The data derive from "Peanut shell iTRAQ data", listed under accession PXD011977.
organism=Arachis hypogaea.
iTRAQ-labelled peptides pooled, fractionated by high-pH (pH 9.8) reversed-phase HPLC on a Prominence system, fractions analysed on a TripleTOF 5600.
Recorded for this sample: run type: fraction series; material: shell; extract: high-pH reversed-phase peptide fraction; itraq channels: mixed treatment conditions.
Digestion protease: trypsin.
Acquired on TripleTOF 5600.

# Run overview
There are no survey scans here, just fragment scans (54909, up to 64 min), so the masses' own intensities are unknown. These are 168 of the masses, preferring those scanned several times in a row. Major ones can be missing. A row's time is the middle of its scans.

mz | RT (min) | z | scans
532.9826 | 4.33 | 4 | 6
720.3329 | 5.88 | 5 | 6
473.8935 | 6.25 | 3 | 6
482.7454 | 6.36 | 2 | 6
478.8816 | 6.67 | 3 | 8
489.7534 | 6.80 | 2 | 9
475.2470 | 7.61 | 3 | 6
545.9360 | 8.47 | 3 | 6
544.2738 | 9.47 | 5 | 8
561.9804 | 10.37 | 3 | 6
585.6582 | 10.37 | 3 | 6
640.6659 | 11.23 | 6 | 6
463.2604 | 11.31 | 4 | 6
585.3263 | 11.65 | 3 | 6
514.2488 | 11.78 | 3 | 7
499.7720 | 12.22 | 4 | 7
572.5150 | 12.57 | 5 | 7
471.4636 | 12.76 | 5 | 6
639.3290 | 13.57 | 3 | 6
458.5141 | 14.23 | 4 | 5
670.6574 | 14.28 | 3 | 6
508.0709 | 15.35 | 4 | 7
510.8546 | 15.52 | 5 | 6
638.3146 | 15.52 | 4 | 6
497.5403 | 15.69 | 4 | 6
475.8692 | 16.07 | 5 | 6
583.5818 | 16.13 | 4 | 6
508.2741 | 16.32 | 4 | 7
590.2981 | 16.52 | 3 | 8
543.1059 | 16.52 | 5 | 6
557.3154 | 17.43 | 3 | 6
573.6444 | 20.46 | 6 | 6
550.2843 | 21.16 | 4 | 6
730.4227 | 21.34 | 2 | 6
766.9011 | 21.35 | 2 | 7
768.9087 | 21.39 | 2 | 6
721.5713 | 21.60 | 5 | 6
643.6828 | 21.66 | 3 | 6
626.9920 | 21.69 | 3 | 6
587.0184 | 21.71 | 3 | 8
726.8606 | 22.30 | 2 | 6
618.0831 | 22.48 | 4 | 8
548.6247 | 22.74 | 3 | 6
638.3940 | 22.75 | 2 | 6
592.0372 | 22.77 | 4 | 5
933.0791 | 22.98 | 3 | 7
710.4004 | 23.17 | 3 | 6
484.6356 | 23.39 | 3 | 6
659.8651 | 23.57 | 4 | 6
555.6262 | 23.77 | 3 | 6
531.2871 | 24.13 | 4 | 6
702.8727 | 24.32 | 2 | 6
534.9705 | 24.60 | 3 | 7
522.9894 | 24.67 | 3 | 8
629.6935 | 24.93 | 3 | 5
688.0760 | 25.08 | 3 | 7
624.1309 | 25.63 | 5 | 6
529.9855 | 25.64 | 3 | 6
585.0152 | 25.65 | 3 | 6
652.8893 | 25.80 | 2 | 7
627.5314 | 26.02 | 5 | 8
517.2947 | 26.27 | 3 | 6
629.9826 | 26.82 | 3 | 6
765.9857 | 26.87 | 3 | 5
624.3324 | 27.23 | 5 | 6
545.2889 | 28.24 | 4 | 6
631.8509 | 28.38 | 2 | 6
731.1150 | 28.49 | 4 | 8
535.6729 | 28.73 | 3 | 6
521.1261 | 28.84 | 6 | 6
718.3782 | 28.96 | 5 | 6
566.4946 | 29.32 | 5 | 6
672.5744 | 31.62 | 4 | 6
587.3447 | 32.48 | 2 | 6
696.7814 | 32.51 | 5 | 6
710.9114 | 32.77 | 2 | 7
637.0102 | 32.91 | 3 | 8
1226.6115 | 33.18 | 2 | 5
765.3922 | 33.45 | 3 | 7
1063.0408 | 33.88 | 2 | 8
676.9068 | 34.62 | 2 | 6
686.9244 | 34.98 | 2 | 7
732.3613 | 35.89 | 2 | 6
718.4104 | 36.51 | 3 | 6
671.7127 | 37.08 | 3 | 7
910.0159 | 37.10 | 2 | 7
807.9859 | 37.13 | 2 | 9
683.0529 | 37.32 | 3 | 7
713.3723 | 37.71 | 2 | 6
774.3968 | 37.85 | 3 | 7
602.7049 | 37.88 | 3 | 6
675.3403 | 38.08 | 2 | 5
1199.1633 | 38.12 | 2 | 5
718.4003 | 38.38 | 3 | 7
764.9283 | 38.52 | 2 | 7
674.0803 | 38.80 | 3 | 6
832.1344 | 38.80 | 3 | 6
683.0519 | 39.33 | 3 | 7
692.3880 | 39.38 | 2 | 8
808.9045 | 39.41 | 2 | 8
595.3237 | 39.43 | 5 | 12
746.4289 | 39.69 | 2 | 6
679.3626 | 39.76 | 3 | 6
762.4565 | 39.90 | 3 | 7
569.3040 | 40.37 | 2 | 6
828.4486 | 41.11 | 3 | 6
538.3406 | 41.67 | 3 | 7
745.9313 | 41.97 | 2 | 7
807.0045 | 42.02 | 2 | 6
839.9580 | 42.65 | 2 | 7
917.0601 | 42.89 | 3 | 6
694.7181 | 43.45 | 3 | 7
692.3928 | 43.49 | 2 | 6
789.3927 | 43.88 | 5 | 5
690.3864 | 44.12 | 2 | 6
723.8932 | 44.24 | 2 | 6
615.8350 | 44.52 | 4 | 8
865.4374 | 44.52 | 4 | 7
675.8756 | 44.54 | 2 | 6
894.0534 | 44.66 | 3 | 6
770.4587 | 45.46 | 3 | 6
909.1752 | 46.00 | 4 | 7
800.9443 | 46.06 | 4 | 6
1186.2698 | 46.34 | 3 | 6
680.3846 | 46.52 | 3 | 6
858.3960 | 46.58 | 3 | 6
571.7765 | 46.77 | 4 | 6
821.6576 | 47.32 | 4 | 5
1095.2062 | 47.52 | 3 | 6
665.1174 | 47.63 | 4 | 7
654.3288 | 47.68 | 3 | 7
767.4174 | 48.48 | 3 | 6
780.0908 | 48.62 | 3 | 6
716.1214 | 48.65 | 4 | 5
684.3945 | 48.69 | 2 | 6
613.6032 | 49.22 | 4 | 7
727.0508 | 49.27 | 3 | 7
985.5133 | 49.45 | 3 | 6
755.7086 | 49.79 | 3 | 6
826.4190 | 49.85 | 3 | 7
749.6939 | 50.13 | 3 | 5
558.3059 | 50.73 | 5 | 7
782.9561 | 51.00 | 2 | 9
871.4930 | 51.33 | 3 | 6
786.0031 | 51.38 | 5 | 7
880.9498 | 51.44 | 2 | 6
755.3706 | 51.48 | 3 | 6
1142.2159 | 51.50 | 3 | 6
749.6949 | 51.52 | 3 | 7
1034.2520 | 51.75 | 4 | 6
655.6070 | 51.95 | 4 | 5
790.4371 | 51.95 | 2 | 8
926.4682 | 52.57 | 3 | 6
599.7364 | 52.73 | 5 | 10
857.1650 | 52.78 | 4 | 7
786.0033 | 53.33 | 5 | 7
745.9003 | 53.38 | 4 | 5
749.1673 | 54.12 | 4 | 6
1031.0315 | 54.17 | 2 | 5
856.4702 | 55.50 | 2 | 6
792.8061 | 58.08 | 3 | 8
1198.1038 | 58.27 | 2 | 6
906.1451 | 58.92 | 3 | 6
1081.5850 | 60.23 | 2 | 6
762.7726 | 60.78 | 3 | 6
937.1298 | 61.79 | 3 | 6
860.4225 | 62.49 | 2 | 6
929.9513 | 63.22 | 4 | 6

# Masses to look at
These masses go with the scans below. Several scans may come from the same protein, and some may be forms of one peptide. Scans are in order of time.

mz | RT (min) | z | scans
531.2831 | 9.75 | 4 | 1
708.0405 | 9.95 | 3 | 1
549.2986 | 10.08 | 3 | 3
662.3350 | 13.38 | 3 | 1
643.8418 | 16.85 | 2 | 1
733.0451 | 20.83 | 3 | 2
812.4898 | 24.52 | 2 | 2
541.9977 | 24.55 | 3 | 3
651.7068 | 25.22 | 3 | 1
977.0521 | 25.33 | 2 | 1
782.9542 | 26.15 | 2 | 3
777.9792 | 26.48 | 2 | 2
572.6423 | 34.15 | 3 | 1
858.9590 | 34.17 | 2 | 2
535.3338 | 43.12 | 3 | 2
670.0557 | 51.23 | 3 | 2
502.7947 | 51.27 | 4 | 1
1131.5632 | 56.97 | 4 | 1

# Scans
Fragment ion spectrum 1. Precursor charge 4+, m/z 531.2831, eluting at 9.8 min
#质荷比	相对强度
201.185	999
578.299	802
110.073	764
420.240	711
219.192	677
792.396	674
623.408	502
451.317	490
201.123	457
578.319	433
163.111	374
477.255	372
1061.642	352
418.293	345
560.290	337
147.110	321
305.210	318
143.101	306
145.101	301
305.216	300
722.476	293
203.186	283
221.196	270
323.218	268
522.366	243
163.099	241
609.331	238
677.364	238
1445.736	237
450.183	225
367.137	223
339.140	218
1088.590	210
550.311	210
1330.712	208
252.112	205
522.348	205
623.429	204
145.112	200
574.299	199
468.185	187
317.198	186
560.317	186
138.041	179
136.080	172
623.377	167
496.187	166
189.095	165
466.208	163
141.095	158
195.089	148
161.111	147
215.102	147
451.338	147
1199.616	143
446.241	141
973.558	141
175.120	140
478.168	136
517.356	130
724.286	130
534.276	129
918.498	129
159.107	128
Fragment annotation: 110.07: imm(H), 305.21: cleaved tag, 420.24: b(1), 451.32: y(1), 477.26: b(2), 522.35: y(2), 550.31: a(3), 560.29: b(3)-18, 578.30: b(3), 609.33: y(9)^2+, 623.41: y(3), 677.36: b(4), 722.48: y(4), 792.40: b(5), 973.56: y(7), 1088.59: y(8), 1199.62: y(9)-18, 1330.71: y(10), 1445.74: y(11)
Candidate: (itraq8)-N(deam)GTVDLEDGGHVTAK(itraq8)
Confidence: 0.99
Source protein: Uncharacterized protein (Ahy_A01g004696, A0A445EWU9)

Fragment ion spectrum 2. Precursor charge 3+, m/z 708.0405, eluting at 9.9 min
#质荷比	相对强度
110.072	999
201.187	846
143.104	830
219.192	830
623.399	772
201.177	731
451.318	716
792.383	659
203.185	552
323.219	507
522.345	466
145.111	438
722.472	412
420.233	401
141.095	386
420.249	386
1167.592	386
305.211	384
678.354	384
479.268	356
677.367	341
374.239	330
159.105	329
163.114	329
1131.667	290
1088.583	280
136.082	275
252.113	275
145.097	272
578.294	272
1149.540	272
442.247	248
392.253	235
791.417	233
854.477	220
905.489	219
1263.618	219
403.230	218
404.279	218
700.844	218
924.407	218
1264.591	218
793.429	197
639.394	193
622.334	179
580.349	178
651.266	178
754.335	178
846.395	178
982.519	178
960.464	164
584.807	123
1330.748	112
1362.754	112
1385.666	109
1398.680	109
The same neutral mass as scan 1, in a different charge state and at about the same time. Shared peaks include scan 1's b(1), b(4), y(1), y(2), y(3), y(4) and y(8).
Fragment annotation: 110.07: imm(H), 305.21: cleaved tag, 420.23: b(1), 451.32: y(1), 522.35: y(2), 623.40: y(3), 677.37: b(4), 700.84: b(11)^2+, 722.47: y(4), 792.38: b(13)-17^2+, 905.49: b(6), 1088.58: y(8), 1149.54: b(8), 1263.62: b(10), 1330.75: y(10)
Candidate: (itraq8)-N(deam)GTVDLEDGGHVTAK(itraq8)
Confidence: 0.95
Source protein: Uncharacterized protein (Ahy_A01g004696, A0A445EWU9)

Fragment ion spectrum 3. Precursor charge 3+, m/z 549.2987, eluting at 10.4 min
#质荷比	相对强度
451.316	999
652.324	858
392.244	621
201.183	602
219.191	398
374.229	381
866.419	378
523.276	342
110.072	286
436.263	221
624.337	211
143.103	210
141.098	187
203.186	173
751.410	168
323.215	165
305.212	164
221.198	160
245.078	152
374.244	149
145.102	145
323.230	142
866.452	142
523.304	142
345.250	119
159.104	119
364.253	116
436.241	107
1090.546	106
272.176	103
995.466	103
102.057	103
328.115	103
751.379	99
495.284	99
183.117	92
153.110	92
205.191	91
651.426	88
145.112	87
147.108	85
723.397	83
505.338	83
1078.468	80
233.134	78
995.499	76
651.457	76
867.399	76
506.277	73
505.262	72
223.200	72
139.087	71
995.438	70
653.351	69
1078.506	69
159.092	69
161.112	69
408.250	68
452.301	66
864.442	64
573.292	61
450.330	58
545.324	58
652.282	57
Fragment annotation: 305.21: cleaved tag, 364.25: a(1), 392.24: b(1), 451.32: y(1), 495.28: a(2), 523.28: b(2), 624.34: a(3), 651.43: y(3), 652.32: b(3), 723.40: a(4), 751.41: b(4), 866.42: b(5), 995.47: b(6), 1078.51: b(7)-18
Candidate: (itraq8)-SMEVDETVK(itraq8)
Confidence: 0.99
Source protein: RRM domain-containing protein (Ahy_B01g052413, A0A445APD4)

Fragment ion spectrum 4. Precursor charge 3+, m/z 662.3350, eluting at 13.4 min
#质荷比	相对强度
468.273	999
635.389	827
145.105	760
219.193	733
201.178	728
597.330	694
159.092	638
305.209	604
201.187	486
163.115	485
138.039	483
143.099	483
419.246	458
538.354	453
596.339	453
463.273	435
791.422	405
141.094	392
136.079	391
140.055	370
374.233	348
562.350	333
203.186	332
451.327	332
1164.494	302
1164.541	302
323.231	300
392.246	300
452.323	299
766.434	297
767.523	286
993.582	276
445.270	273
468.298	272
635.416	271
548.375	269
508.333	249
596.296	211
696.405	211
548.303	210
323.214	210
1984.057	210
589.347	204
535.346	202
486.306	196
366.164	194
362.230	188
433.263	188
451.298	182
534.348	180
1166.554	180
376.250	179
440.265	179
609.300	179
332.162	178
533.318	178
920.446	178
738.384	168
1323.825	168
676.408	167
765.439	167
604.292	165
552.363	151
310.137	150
Fragment annotation: 159.09: imm(W), 392.25: b(1), 445.27: b(2)-18, 463.27: b(2), 534.35: a(3), 538.35: y(2), 562.35: b(3), 791.42: b(5), 920.45: b(6), 1164.54: b(8)
Candidate: (itraq8)-SAVNDEEDWPSK(itraq8)
Confidence: 0.85
Alternatives: something unlisted [0.15]
Source protein: Formamidopyrimidine-DNA glycosylase catalytic domain-containing protein (Ahy_A07g037403, A0A445CIM6)

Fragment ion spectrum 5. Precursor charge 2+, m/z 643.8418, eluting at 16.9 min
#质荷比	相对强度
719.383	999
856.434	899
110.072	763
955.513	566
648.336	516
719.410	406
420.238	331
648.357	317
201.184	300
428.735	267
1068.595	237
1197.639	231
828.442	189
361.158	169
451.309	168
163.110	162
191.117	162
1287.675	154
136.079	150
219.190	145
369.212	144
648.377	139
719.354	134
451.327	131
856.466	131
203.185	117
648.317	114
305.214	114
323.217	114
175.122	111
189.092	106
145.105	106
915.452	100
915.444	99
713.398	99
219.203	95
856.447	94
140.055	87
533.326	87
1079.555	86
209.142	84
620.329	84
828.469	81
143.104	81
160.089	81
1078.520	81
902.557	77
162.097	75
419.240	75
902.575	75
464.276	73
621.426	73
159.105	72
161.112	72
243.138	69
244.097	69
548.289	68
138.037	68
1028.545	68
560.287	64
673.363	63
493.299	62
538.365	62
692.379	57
Fragment annotation: 110.07: imm(H), 305.21: cleaved tag, 420.24: b(1), 533.33: b(2), 648.36: b(3), 719.38: b(4), 856.45: b(5), 955.51: b(6), 1068.60: b(7), 1197.64: b(8)
Candidate: (itraq8)-DIDAHVLEA
Confidence: 0.99
Source protein: Bet v I/Major latex protein domain-containing protein (Ahy_B08g090244, A0A444XZU1)

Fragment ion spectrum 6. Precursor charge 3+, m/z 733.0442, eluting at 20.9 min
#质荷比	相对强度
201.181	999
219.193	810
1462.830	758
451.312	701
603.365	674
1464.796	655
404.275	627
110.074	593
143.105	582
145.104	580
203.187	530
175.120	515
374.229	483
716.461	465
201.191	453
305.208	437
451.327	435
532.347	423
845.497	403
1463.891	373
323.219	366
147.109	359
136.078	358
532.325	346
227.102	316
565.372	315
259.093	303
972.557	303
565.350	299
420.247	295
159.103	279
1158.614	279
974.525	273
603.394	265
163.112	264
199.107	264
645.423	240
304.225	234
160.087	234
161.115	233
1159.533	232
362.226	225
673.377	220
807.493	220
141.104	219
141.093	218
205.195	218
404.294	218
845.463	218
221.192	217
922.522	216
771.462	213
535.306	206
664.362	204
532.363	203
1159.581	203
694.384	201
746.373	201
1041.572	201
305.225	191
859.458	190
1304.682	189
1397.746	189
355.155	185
Fragment annotation: 404.28: b(1), 451.31: y(1), 532.35: b(2), 565.37: y(2), 603.37: b(3), 716.46: b(4), 807.49: y(4), 845.50: b(5), 922.52: y(5)
Candidate: (itraq8)-VQALEEAN(deam)N(deam)DLENK(itraq8)
Confidence: 0.50
Alternatives: (itraq8)-VQALEEAN(deam)NDLENK(itraq8) isolated at M+1 [0.10]; something unlisted [0.40]
Source protein: Keratin, type I cytoskeletal 9 (KRT9, P35527, Homo sapiens) (or a close relative), a common contaminant, if the peptide is right

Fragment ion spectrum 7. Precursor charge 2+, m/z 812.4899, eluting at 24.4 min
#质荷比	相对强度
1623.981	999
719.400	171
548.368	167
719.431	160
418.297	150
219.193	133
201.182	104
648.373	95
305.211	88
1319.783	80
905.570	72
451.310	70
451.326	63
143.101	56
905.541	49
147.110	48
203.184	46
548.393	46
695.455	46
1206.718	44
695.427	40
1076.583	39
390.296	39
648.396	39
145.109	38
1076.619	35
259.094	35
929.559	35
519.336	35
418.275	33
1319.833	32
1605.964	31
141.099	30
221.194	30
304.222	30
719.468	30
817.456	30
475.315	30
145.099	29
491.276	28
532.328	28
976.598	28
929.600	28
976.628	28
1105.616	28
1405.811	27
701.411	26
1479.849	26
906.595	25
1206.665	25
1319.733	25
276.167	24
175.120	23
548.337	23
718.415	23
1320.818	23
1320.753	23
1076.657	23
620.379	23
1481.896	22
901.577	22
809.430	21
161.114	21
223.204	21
Fragment annotation: 305.21: cleaved tag, 390.30: a(1), 418.30: b(1), 451.33: y(1), 519.34: b(2), 548.37: y(2), 648.40: b(3), 695.43: y(3), 701.41: b(4)-18, 719.43: b(4), 905.57: y(5), 929.56: b(6), 976.63: y(6), 1076.62: b(7), 1206.72: y(8), 1623.98: prec
Candidate: (itraq8)-LTEAPIFPK(itraq8)
Confidence: 0.99
Source protein: soluble epoxide hydrolase (Ahy_B09g096420, A0A444XKF6)

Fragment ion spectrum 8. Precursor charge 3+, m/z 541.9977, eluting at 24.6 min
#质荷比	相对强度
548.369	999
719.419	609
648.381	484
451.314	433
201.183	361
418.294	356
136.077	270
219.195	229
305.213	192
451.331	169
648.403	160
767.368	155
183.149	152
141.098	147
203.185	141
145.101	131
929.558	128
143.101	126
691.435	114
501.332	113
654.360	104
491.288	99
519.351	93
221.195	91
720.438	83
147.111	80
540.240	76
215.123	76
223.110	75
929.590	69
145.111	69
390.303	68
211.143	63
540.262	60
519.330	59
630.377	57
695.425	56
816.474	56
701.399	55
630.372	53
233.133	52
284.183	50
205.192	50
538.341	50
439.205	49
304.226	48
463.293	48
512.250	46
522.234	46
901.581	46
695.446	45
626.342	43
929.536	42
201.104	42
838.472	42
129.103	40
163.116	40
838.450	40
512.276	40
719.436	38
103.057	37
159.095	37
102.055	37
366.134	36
The same neutral mass as scan 7, at another charge and at about the same time. Recurring here: scan 7's b(1), b(3), b(4), b(6) and y(2).
Fragment annotation: 102.06: imm(E), 183.15: PI-28 internal, 211.14: PI internal, 305.21: cleaved tag, 390.30: a(1), 418.29: b(1), 451.31: y(1), 501.33: b(2)-18, 519.35: b(2), 548.37: y(2), 630.38: b(3)-18, 648.38: b(3), 695.45: y(3), 719.42: b(4), 816.47: b(5), 929.56: b(6)
Candidate: (itraq8)-LTEAPIFPK(itraq8)
Confidence: 0.99
Source protein: soluble epoxide hydrolase (Ahy_B09g096420, A0A444XKF6)

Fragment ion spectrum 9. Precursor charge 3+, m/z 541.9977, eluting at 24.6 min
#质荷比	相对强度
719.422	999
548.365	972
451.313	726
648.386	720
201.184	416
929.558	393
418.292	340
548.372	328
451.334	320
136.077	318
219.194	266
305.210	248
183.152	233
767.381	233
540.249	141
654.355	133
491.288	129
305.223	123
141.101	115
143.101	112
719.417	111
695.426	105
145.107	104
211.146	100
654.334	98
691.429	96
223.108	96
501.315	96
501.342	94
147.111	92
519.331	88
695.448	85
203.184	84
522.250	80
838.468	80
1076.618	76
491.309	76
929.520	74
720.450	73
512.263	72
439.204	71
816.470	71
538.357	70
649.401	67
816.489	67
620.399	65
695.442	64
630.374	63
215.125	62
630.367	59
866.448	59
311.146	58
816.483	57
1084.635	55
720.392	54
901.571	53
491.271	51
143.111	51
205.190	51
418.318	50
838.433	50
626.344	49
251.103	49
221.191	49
The same precursor as scan 8 and at about the same time. Recurring here: scan 8's b(1), b(3), b(4), b(5), b(6), y(1), y(2) and y(3).
Fragment annotation: 305.21: cleaved tag, 418.29: b(1), 451.31: y(1), 501.34: b(2)-18, 548.37: y(2), 620.40: a(3), 630.37: b(3)-18, 648.39: b(3), 691.43: a(4), 695.44: y(3), 719.42: b(4), 816.48: b(5), 929.56: b(6), 1076.62: b(7)
Candidate: (itraq8)-LTEAPIFPK(itraq8)
Confidence: 0.99
Source protein: soluble epoxide hydrolase (Ahy_B09g096420, A0A444XKF6)

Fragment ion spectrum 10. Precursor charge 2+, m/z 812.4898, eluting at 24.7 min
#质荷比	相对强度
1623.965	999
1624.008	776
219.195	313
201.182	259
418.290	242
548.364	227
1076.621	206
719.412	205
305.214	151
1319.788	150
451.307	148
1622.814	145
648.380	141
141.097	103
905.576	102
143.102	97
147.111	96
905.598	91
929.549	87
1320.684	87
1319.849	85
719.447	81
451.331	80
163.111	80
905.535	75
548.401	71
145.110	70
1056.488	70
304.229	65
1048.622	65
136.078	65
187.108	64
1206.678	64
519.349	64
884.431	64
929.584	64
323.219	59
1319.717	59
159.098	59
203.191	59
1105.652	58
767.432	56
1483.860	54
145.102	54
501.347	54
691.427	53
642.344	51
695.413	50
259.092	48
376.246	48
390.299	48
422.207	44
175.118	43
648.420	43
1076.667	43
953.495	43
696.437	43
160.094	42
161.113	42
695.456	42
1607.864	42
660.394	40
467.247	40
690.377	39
Same precursor as scan 7 and at about the same time. Recurring here: scan 7's b(1), b(2), b(6), b(7), y(2) and y(5).
Fragment annotation: 390.30: a(1), 418.29: b(1), 451.31: y(1), 519.35: b(2), 548.36: y(2), 648.38: b(3), 691.43: a(4), 719.41: b(4), 905.58: y(5), 929.55: b(6), 1048.62: a(7), 1076.62: b(7), 1105.65: y(7), 1206.68: y(8)
Candidate: (itraq8)-LTEAPIFPK(itraq8)
Confidence: 0.99
Source protein: soluble epoxide hydrolase (Ahy_B09g096420, A0A444XKF6)

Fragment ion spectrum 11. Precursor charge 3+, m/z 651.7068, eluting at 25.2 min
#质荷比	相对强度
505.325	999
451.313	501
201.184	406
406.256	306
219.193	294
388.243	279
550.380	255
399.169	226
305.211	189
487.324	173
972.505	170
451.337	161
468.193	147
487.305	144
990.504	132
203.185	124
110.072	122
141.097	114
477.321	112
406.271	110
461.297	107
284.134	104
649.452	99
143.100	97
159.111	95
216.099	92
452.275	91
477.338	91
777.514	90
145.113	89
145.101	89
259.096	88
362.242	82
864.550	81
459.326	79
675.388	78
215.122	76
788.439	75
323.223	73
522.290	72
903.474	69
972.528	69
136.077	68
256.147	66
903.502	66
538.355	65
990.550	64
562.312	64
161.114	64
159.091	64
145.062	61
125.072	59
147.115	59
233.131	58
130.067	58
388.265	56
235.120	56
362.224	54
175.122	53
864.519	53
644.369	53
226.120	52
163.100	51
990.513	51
Fragment annotation: 159.09: imm(W), 305.21: cleaved tag, 406.26: b(1), 451.31: y(1), 477.34: a(2), 487.32: b(2)-18, 505.33: b(2), 550.38: y(2), 649.45: y(3), 777.51: y(5), 788.44: b(4), 864.55: y(6), 903.47: b(5), 972.51: b(6)-18, 990.51: b(6)
Candidate: (itraq8)-TVPWN(deam)SVSGAVVK(itraq8)
Confidence: 0.95
Source protein: Legume lectin domain-containing protein (Ahy_A09g041436, A0A445BCS4)

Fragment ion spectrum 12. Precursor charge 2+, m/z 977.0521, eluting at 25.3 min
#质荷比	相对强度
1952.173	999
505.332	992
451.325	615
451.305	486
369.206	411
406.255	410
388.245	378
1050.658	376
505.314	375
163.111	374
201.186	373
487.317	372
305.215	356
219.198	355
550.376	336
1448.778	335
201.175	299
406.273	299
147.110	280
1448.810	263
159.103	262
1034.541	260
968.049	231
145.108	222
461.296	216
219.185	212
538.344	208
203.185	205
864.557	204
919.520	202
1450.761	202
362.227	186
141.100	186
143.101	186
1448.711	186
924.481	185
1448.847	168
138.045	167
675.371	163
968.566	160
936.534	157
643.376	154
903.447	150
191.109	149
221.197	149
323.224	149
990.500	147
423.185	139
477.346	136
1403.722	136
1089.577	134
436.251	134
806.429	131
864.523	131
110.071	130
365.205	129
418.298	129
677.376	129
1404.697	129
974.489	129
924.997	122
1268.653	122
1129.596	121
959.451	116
Same neutral mass as scan 11, at another charge and at about the same time. Shared peaks include that scan's b(1), b(2), b(6), y(1), y(2) and y(6).
Fragment annotation: 406.26: b(1), 451.33: y(1), 487.32: b(2)-18, 505.33: b(2), 550.38: y(2), 864.56: y(6), 968.05: prec-18^2+, 968.57: prec-17^2+, 990.50: b(6), 1050.66: y(8), 1089.58: b(7), 1403.72: b(11), 1448.81: y(11)
Candidate: (itraq8)-TVPWN(deam)SVSGAVVK(itraq8)
Confidence: 0.95
Source protein: Legume lectin domain-containing protein (Ahy_A09g041436, A0A445BCS4)

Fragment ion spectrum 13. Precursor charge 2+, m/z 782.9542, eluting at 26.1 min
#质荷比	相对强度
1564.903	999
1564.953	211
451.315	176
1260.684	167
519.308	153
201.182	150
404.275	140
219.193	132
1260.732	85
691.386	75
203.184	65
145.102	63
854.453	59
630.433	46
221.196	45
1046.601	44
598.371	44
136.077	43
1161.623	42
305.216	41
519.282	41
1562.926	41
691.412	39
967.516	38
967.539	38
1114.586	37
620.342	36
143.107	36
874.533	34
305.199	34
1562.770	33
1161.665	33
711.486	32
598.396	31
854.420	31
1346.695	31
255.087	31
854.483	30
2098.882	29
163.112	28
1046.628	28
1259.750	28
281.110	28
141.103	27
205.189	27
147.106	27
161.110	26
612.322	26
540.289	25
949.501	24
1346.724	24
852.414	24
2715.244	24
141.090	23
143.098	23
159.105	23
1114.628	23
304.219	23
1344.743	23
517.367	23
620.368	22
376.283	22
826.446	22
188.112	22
Fragment annotation: 136.08: imm(Y), 376.28: a(1), 404.28: b(1), 451.32: y(1), 519.31: b(2), 598.40: y(2), 691.39: b(4), 854.45: b(5), 874.53: y(4), 967.54: b(6), 1046.63: y(6), 1114.63: b(7), 1161.67: y(7)
Candidate: (itraq8)-VDTAYLFK(itraq8)
Confidence: 0.95
Source protein: soluble epoxide hydrolase (Ahy_B09g096420, A0A444XKF6)

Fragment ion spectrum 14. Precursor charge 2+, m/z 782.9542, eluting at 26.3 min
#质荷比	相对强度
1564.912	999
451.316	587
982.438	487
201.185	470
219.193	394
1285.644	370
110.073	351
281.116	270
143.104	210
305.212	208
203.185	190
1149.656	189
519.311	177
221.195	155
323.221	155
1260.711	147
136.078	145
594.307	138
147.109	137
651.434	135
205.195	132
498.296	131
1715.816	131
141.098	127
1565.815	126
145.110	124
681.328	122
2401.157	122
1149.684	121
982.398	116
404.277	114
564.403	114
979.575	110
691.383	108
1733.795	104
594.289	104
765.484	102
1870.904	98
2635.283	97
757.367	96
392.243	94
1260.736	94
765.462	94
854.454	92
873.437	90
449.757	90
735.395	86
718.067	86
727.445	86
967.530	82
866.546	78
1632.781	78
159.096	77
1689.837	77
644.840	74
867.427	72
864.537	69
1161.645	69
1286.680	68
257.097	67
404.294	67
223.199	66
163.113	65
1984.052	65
Same precursor as scan 13 and at about the same time. Recurring here: that scan's b(1), b(2), b(4), b(5), b(6), y(1) and y(7).
Fragment annotation: 136.08: imm(Y), 305.21: cleaved tag, 404.28: b(1), 451.32: y(1), 519.31: b(2), 691.38: b(4), 854.45: b(5), 967.53: b(6), 1161.65: y(7), 1564.91: prec
Candidate: (itraq8)-VDTAYLFK(itraq8)
Confidence: 0.90
Source protein: soluble epoxide hydrolase (Ahy_B09g096420, A0A444XKF6)

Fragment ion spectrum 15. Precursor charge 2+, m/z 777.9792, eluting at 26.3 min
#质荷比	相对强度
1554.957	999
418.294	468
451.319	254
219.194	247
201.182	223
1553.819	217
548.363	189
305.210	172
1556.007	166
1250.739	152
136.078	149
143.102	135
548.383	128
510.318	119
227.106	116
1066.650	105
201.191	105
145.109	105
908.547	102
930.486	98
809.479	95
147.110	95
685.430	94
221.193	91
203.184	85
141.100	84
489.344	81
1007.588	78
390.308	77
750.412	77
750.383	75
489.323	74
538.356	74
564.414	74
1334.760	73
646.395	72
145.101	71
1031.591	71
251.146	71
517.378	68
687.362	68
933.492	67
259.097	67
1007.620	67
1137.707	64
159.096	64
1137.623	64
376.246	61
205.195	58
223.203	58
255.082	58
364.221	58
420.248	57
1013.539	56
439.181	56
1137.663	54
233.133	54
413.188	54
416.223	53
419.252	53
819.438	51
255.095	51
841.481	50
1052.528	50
Fragment annotation: 136.08: imm(Y), 305.21: cleaved tag, 390.31: a(1), 418.29: b(1), 451.32: y(1), 548.36: y(2), 646.40: b(3), 809.48: b(4), 908.55: b(5), 1007.62: b(6), 1137.66: y(7)
Candidate: (itraq8)-LVEYVVPK(itraq8)
Confidence: 0.99
Source protein: 2-alkenal reductase (NADP(+)-dependent) (Ahy_A02g009978, A0A445EIT0)

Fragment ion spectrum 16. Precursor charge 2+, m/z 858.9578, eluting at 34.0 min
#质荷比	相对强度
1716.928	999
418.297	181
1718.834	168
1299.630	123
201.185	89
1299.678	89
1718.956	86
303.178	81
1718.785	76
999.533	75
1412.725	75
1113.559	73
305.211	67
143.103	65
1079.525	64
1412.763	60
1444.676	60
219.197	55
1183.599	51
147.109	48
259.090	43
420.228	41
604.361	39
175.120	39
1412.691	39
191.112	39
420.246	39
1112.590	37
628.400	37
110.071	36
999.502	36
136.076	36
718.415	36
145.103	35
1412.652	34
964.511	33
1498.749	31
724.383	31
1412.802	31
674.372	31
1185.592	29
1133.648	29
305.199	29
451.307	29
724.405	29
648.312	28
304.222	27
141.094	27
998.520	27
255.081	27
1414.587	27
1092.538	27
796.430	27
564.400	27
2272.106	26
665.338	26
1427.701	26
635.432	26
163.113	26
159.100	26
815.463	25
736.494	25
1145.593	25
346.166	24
Fragment annotation: 175.12: y(1), 305.21: cleaved tag, 418.30: b(1), 718.42: b(3), 815.46: b(4), 999.50: y(9), 1113.56: y(10), 1299.63: y(11), 1716.93: prec
Candidate: (itraq8)-IWNPVEVAEQ(deam)AR
Confidence: 0.40
Alternatives: (itraq8)-WNIC(cam)QRHSRR [0.20]; something unlisted [0.40]
Source protein: ethanolamine kinase (Ahy_B05g076290, A0A444Z2X9), if the peptide is right

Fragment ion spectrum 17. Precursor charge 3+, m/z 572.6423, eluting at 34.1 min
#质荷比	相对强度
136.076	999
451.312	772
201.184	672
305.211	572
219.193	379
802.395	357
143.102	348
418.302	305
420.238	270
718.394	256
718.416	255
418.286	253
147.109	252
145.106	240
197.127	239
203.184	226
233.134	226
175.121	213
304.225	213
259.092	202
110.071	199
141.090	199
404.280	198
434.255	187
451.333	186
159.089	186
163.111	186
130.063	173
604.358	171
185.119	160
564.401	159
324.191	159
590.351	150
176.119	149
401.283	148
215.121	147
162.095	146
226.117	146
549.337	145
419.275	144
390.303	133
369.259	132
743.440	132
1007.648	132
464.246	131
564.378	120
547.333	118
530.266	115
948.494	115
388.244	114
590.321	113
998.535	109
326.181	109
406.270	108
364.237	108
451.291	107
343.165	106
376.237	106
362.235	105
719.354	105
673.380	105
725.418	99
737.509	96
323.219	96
Fragment annotation: -
Candidate: unassigned

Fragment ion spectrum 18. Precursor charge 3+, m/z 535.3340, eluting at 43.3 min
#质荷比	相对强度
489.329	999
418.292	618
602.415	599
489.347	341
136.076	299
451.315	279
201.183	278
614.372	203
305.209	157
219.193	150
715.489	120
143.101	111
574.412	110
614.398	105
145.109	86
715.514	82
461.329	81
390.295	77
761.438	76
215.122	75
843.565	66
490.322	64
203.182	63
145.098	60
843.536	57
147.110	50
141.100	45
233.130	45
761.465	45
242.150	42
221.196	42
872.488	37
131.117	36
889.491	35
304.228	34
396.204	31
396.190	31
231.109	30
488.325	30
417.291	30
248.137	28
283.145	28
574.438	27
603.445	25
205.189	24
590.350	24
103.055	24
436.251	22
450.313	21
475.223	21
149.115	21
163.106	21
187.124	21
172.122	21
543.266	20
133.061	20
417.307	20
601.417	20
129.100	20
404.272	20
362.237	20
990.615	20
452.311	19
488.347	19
Fragment annotation: 136.08: imm(Y), 305.21: cleaved tag, 390.30: a(1), 418.29: b(1), 451.32: y(1), 461.33: a(2), 489.33: b(2), 574.41: a(3), 602.42: b(3), 614.37: y(2), 715.51: b(4), 761.44: y(3), 843.57: b(5), 872.49: y(4)-17, 889.49: y(4), 990.62: b(6)
Candidate: (itraq8)-LAILQFYK(itraq8)
Confidence: 0.99
Source protein: Ubiquitin/ribosomal protein S27a (Ahy_Scaffold8g108421, Q06H21)

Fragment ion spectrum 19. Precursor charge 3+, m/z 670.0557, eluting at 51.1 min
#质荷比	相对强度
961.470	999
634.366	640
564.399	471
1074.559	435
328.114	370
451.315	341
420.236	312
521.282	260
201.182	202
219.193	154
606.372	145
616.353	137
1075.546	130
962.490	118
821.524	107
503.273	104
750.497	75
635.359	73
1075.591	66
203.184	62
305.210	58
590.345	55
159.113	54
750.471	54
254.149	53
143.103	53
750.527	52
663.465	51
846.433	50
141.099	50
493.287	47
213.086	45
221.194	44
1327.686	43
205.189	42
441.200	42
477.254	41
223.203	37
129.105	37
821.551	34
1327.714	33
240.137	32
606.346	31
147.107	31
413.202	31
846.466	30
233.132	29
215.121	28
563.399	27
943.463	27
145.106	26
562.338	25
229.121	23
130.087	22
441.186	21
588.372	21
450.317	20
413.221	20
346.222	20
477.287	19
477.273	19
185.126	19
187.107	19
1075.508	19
Fragment annotation: 159.11: SV-28 internal, 185.13: LA internal, 187.11: SV internal, 213.09: PD internal, 305.21: cleaved tag, 328.11: PDD internal, 420.24: b(1), 451.32: y(1), 493.29: a(2), 503.27: b(2)-18, 521.28: b(2), 564.40: y(2), 606.37: a(3), 616.35: b(3)-18, 634.37: b(3), 663.47: y(3), 750.50: y(4), 943.46: b(6)-18, 961.47: b(6), 1074.56: b(7), 1327.69: b(10)-18
Candidate: (itraq8)-DTLPDDLLASVLK(itraq8)
Confidence: 0.99
Source protein: acetyl-CoA C-acyltransferase (Ahy_A02g007440, A0A445EC89)

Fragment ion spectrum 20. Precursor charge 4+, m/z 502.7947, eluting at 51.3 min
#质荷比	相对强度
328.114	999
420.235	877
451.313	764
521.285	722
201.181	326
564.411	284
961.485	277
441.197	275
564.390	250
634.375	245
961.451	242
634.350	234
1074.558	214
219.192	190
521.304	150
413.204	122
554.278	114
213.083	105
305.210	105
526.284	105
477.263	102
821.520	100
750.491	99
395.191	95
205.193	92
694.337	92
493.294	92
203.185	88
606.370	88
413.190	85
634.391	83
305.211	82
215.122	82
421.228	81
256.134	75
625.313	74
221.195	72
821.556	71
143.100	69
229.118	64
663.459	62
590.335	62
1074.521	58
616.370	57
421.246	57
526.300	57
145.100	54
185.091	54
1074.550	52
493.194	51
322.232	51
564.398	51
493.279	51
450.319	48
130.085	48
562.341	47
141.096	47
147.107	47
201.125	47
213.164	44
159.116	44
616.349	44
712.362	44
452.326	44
Same neutral mass as scan 19, at another charge and at about the same time. The peaks in common include that scan's b(2), b(3), b(6), b(7), y(1), y(2), y(3) and y(4).
Fragment annotation: 305.21: cleaved tag, 328.11: PDD internal, 420.24: b(1), 441.20: LPDD internal, 451.31: y(1), 493.29: a(2), 521.29: b(2), 554.28: PDDLL internal, 564.40: y(2), 606.37: a(3), 616.37: b(3)-18, 625.31: PDDLLA internal, 634.38: b(3), 663.46: y(3), 750.49: y(4), 821.56: y(5), 961.49: b(6), 1074.56: b(7)
Candidate: (itraq8)-DTLPDDLLASVLK(itraq8)
Confidence: 0.99
Source protein: acetyl-CoA C-acyltransferase (Ahy_A02g007440, A0A445EC89)

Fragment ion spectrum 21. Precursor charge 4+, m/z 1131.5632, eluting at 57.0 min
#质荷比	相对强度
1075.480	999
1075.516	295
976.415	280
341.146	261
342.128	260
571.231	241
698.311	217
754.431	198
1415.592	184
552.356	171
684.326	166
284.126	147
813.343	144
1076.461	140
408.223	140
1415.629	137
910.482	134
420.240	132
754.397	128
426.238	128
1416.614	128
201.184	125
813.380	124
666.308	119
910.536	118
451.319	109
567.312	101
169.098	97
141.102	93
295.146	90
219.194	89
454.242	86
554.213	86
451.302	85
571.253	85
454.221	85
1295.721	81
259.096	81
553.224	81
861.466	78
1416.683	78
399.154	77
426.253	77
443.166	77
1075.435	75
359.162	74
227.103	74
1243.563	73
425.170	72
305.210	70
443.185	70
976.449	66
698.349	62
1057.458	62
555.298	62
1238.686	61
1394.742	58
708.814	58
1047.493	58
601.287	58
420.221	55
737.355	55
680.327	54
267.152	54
Fragment annotation: 284.13: PAD internal, 305.21: cleaved tag, 341.15: PADG internal, 342.13: PED internal, 420.24: b(1), 451.32: y(1), 552.36: y(2), 555.30: a(2), 567.31: PADGII internal, 571.23: PEDTQ internal, 680.33: b(3)-18, 754.43: y(4), 813.34: b(4), 976.42: b(5), 1047.49: a(6), 1057.46: b(6)-18, 1075.48: b(6), 1238.69: y(10), 1243.56: b(8), 1295.72: y(11), 1415.63: b(10)
Candidate: (itraq8)-DYN(deam)DYVPADGIIFFIAPEDTQIPAGSIGGGTLGVSDTK(itraq8)
Confidence: 0.85
Alternatives: something unlisted [0.15]
Source protein: Legume lectin domain-containing protein (Ahy_A09g041436, A0A445BCS4)

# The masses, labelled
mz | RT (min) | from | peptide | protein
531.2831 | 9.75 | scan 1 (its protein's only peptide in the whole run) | (itraq8)-N(deam)GTVDLEDGGHVTAK(itraq8) | Uncharacterized protein (A0A445EWU9) (rests on one peptide)
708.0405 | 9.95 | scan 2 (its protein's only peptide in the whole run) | (itraq8)-N(deam)GTVDLEDGGHVTAK(itraq8) | Uncharacterized protein (A0A445EWU9) (rests on one peptide)
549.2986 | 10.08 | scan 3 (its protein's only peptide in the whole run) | (itraq8)-SMEVDETVK(itraq8) | RRM domain-containing protein (A0A445APD4) (rests on one peptide)
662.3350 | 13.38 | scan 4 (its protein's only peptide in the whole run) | (itraq8)-SAVNDEEDWPSK(itraq8) | Formamidopyrimidine-DNA glycosylase catalytic domain-containing protein (A0A445CIM6) (rests on one peptide)
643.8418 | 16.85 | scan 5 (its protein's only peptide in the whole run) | (itraq8)-DIDAHVLEA | Bet v I/Major latex protein domain-containing protein (A0A444XZU1) (rests on one peptide)
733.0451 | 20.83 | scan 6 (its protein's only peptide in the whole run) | (itraq8)-VQALEEAN(deam)N(deam)DLENK(itraq8) (uncertain) | KRT9 of Homo sapiens (or a close relative), a contaminant, if the peptide is right (rests on one peptide)
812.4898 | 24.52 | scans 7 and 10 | (itraq8)-LTEAPIFPK(itraq8) | soluble epoxide hydrolase (A0A444XKF6)
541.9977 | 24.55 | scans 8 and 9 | (itraq8)-LTEAPIFPK(itraq8) | soluble epoxide hydrolase (A0A444XKF6)
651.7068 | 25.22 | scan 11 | (itraq8)-TVPWN(deam)SVSGAVVK(itraq8) | Legume lectin domain-containing protein (A0A445BCS4)
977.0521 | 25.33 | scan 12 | (itraq8)-TVPWN(deam)SVSGAVVK(itraq8) | Legume lectin domain-containing protein (A0A445BCS4)
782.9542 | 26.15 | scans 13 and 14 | (itraq8)-VDTAYLFK(itraq8) | soluble epoxide hydrolase (A0A444XKF6)
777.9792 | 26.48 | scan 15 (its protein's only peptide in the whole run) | (itraq8)-LVEYVVPK(itraq8) | 2-alkenal reductase (NADP(+)-dependent) (A0A445EIT0) (rests on one peptide)
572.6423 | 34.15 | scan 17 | no label | -
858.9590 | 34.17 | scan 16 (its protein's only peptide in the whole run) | (itraq8)-IWNPVEVAEQ(deam)AR (only a guess) | ethanolamine kinase (A0A444Z2X9), if the peptide is right (rests on one peptide)
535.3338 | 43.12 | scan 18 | (itraq8)-LAILQFYK(itraq8) | Ubiquitin/ribosomal protein S27a (Q06H21)
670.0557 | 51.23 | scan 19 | (itraq8)-DTLPDDLLASVLK(itraq8) | acetyl-CoA C-acyltransferase (A0A445EC89)
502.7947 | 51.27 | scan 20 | (itraq8)-DTLPDDLLASVLK(itraq8) | acetyl-CoA C-acyltransferase (A0A445EC89)
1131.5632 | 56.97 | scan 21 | (itraq8)-DYN(deam)DYVPADGIIFFIAPEDTQIPAGSIGGGTLGVSDTK(itraq8) | Legume lectin domain-containing protein (A0A445BCS4)

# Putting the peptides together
- Scans 7, 8, 9, 10, 13 and 14: 2 peptides of soluble epoxide hydrolase (Ahy_B09g096420, A0A444XKF6). These scans cover residues 170-177 and 184-192 of its 322 residues.
- Scans 11, 12 and 21: 2 peptides of Legume lectin domain-containing protein (Ahy_A09g041436, A0A445BCS4). These scans cover residues 100-137 and 175-187 of its 276 residues.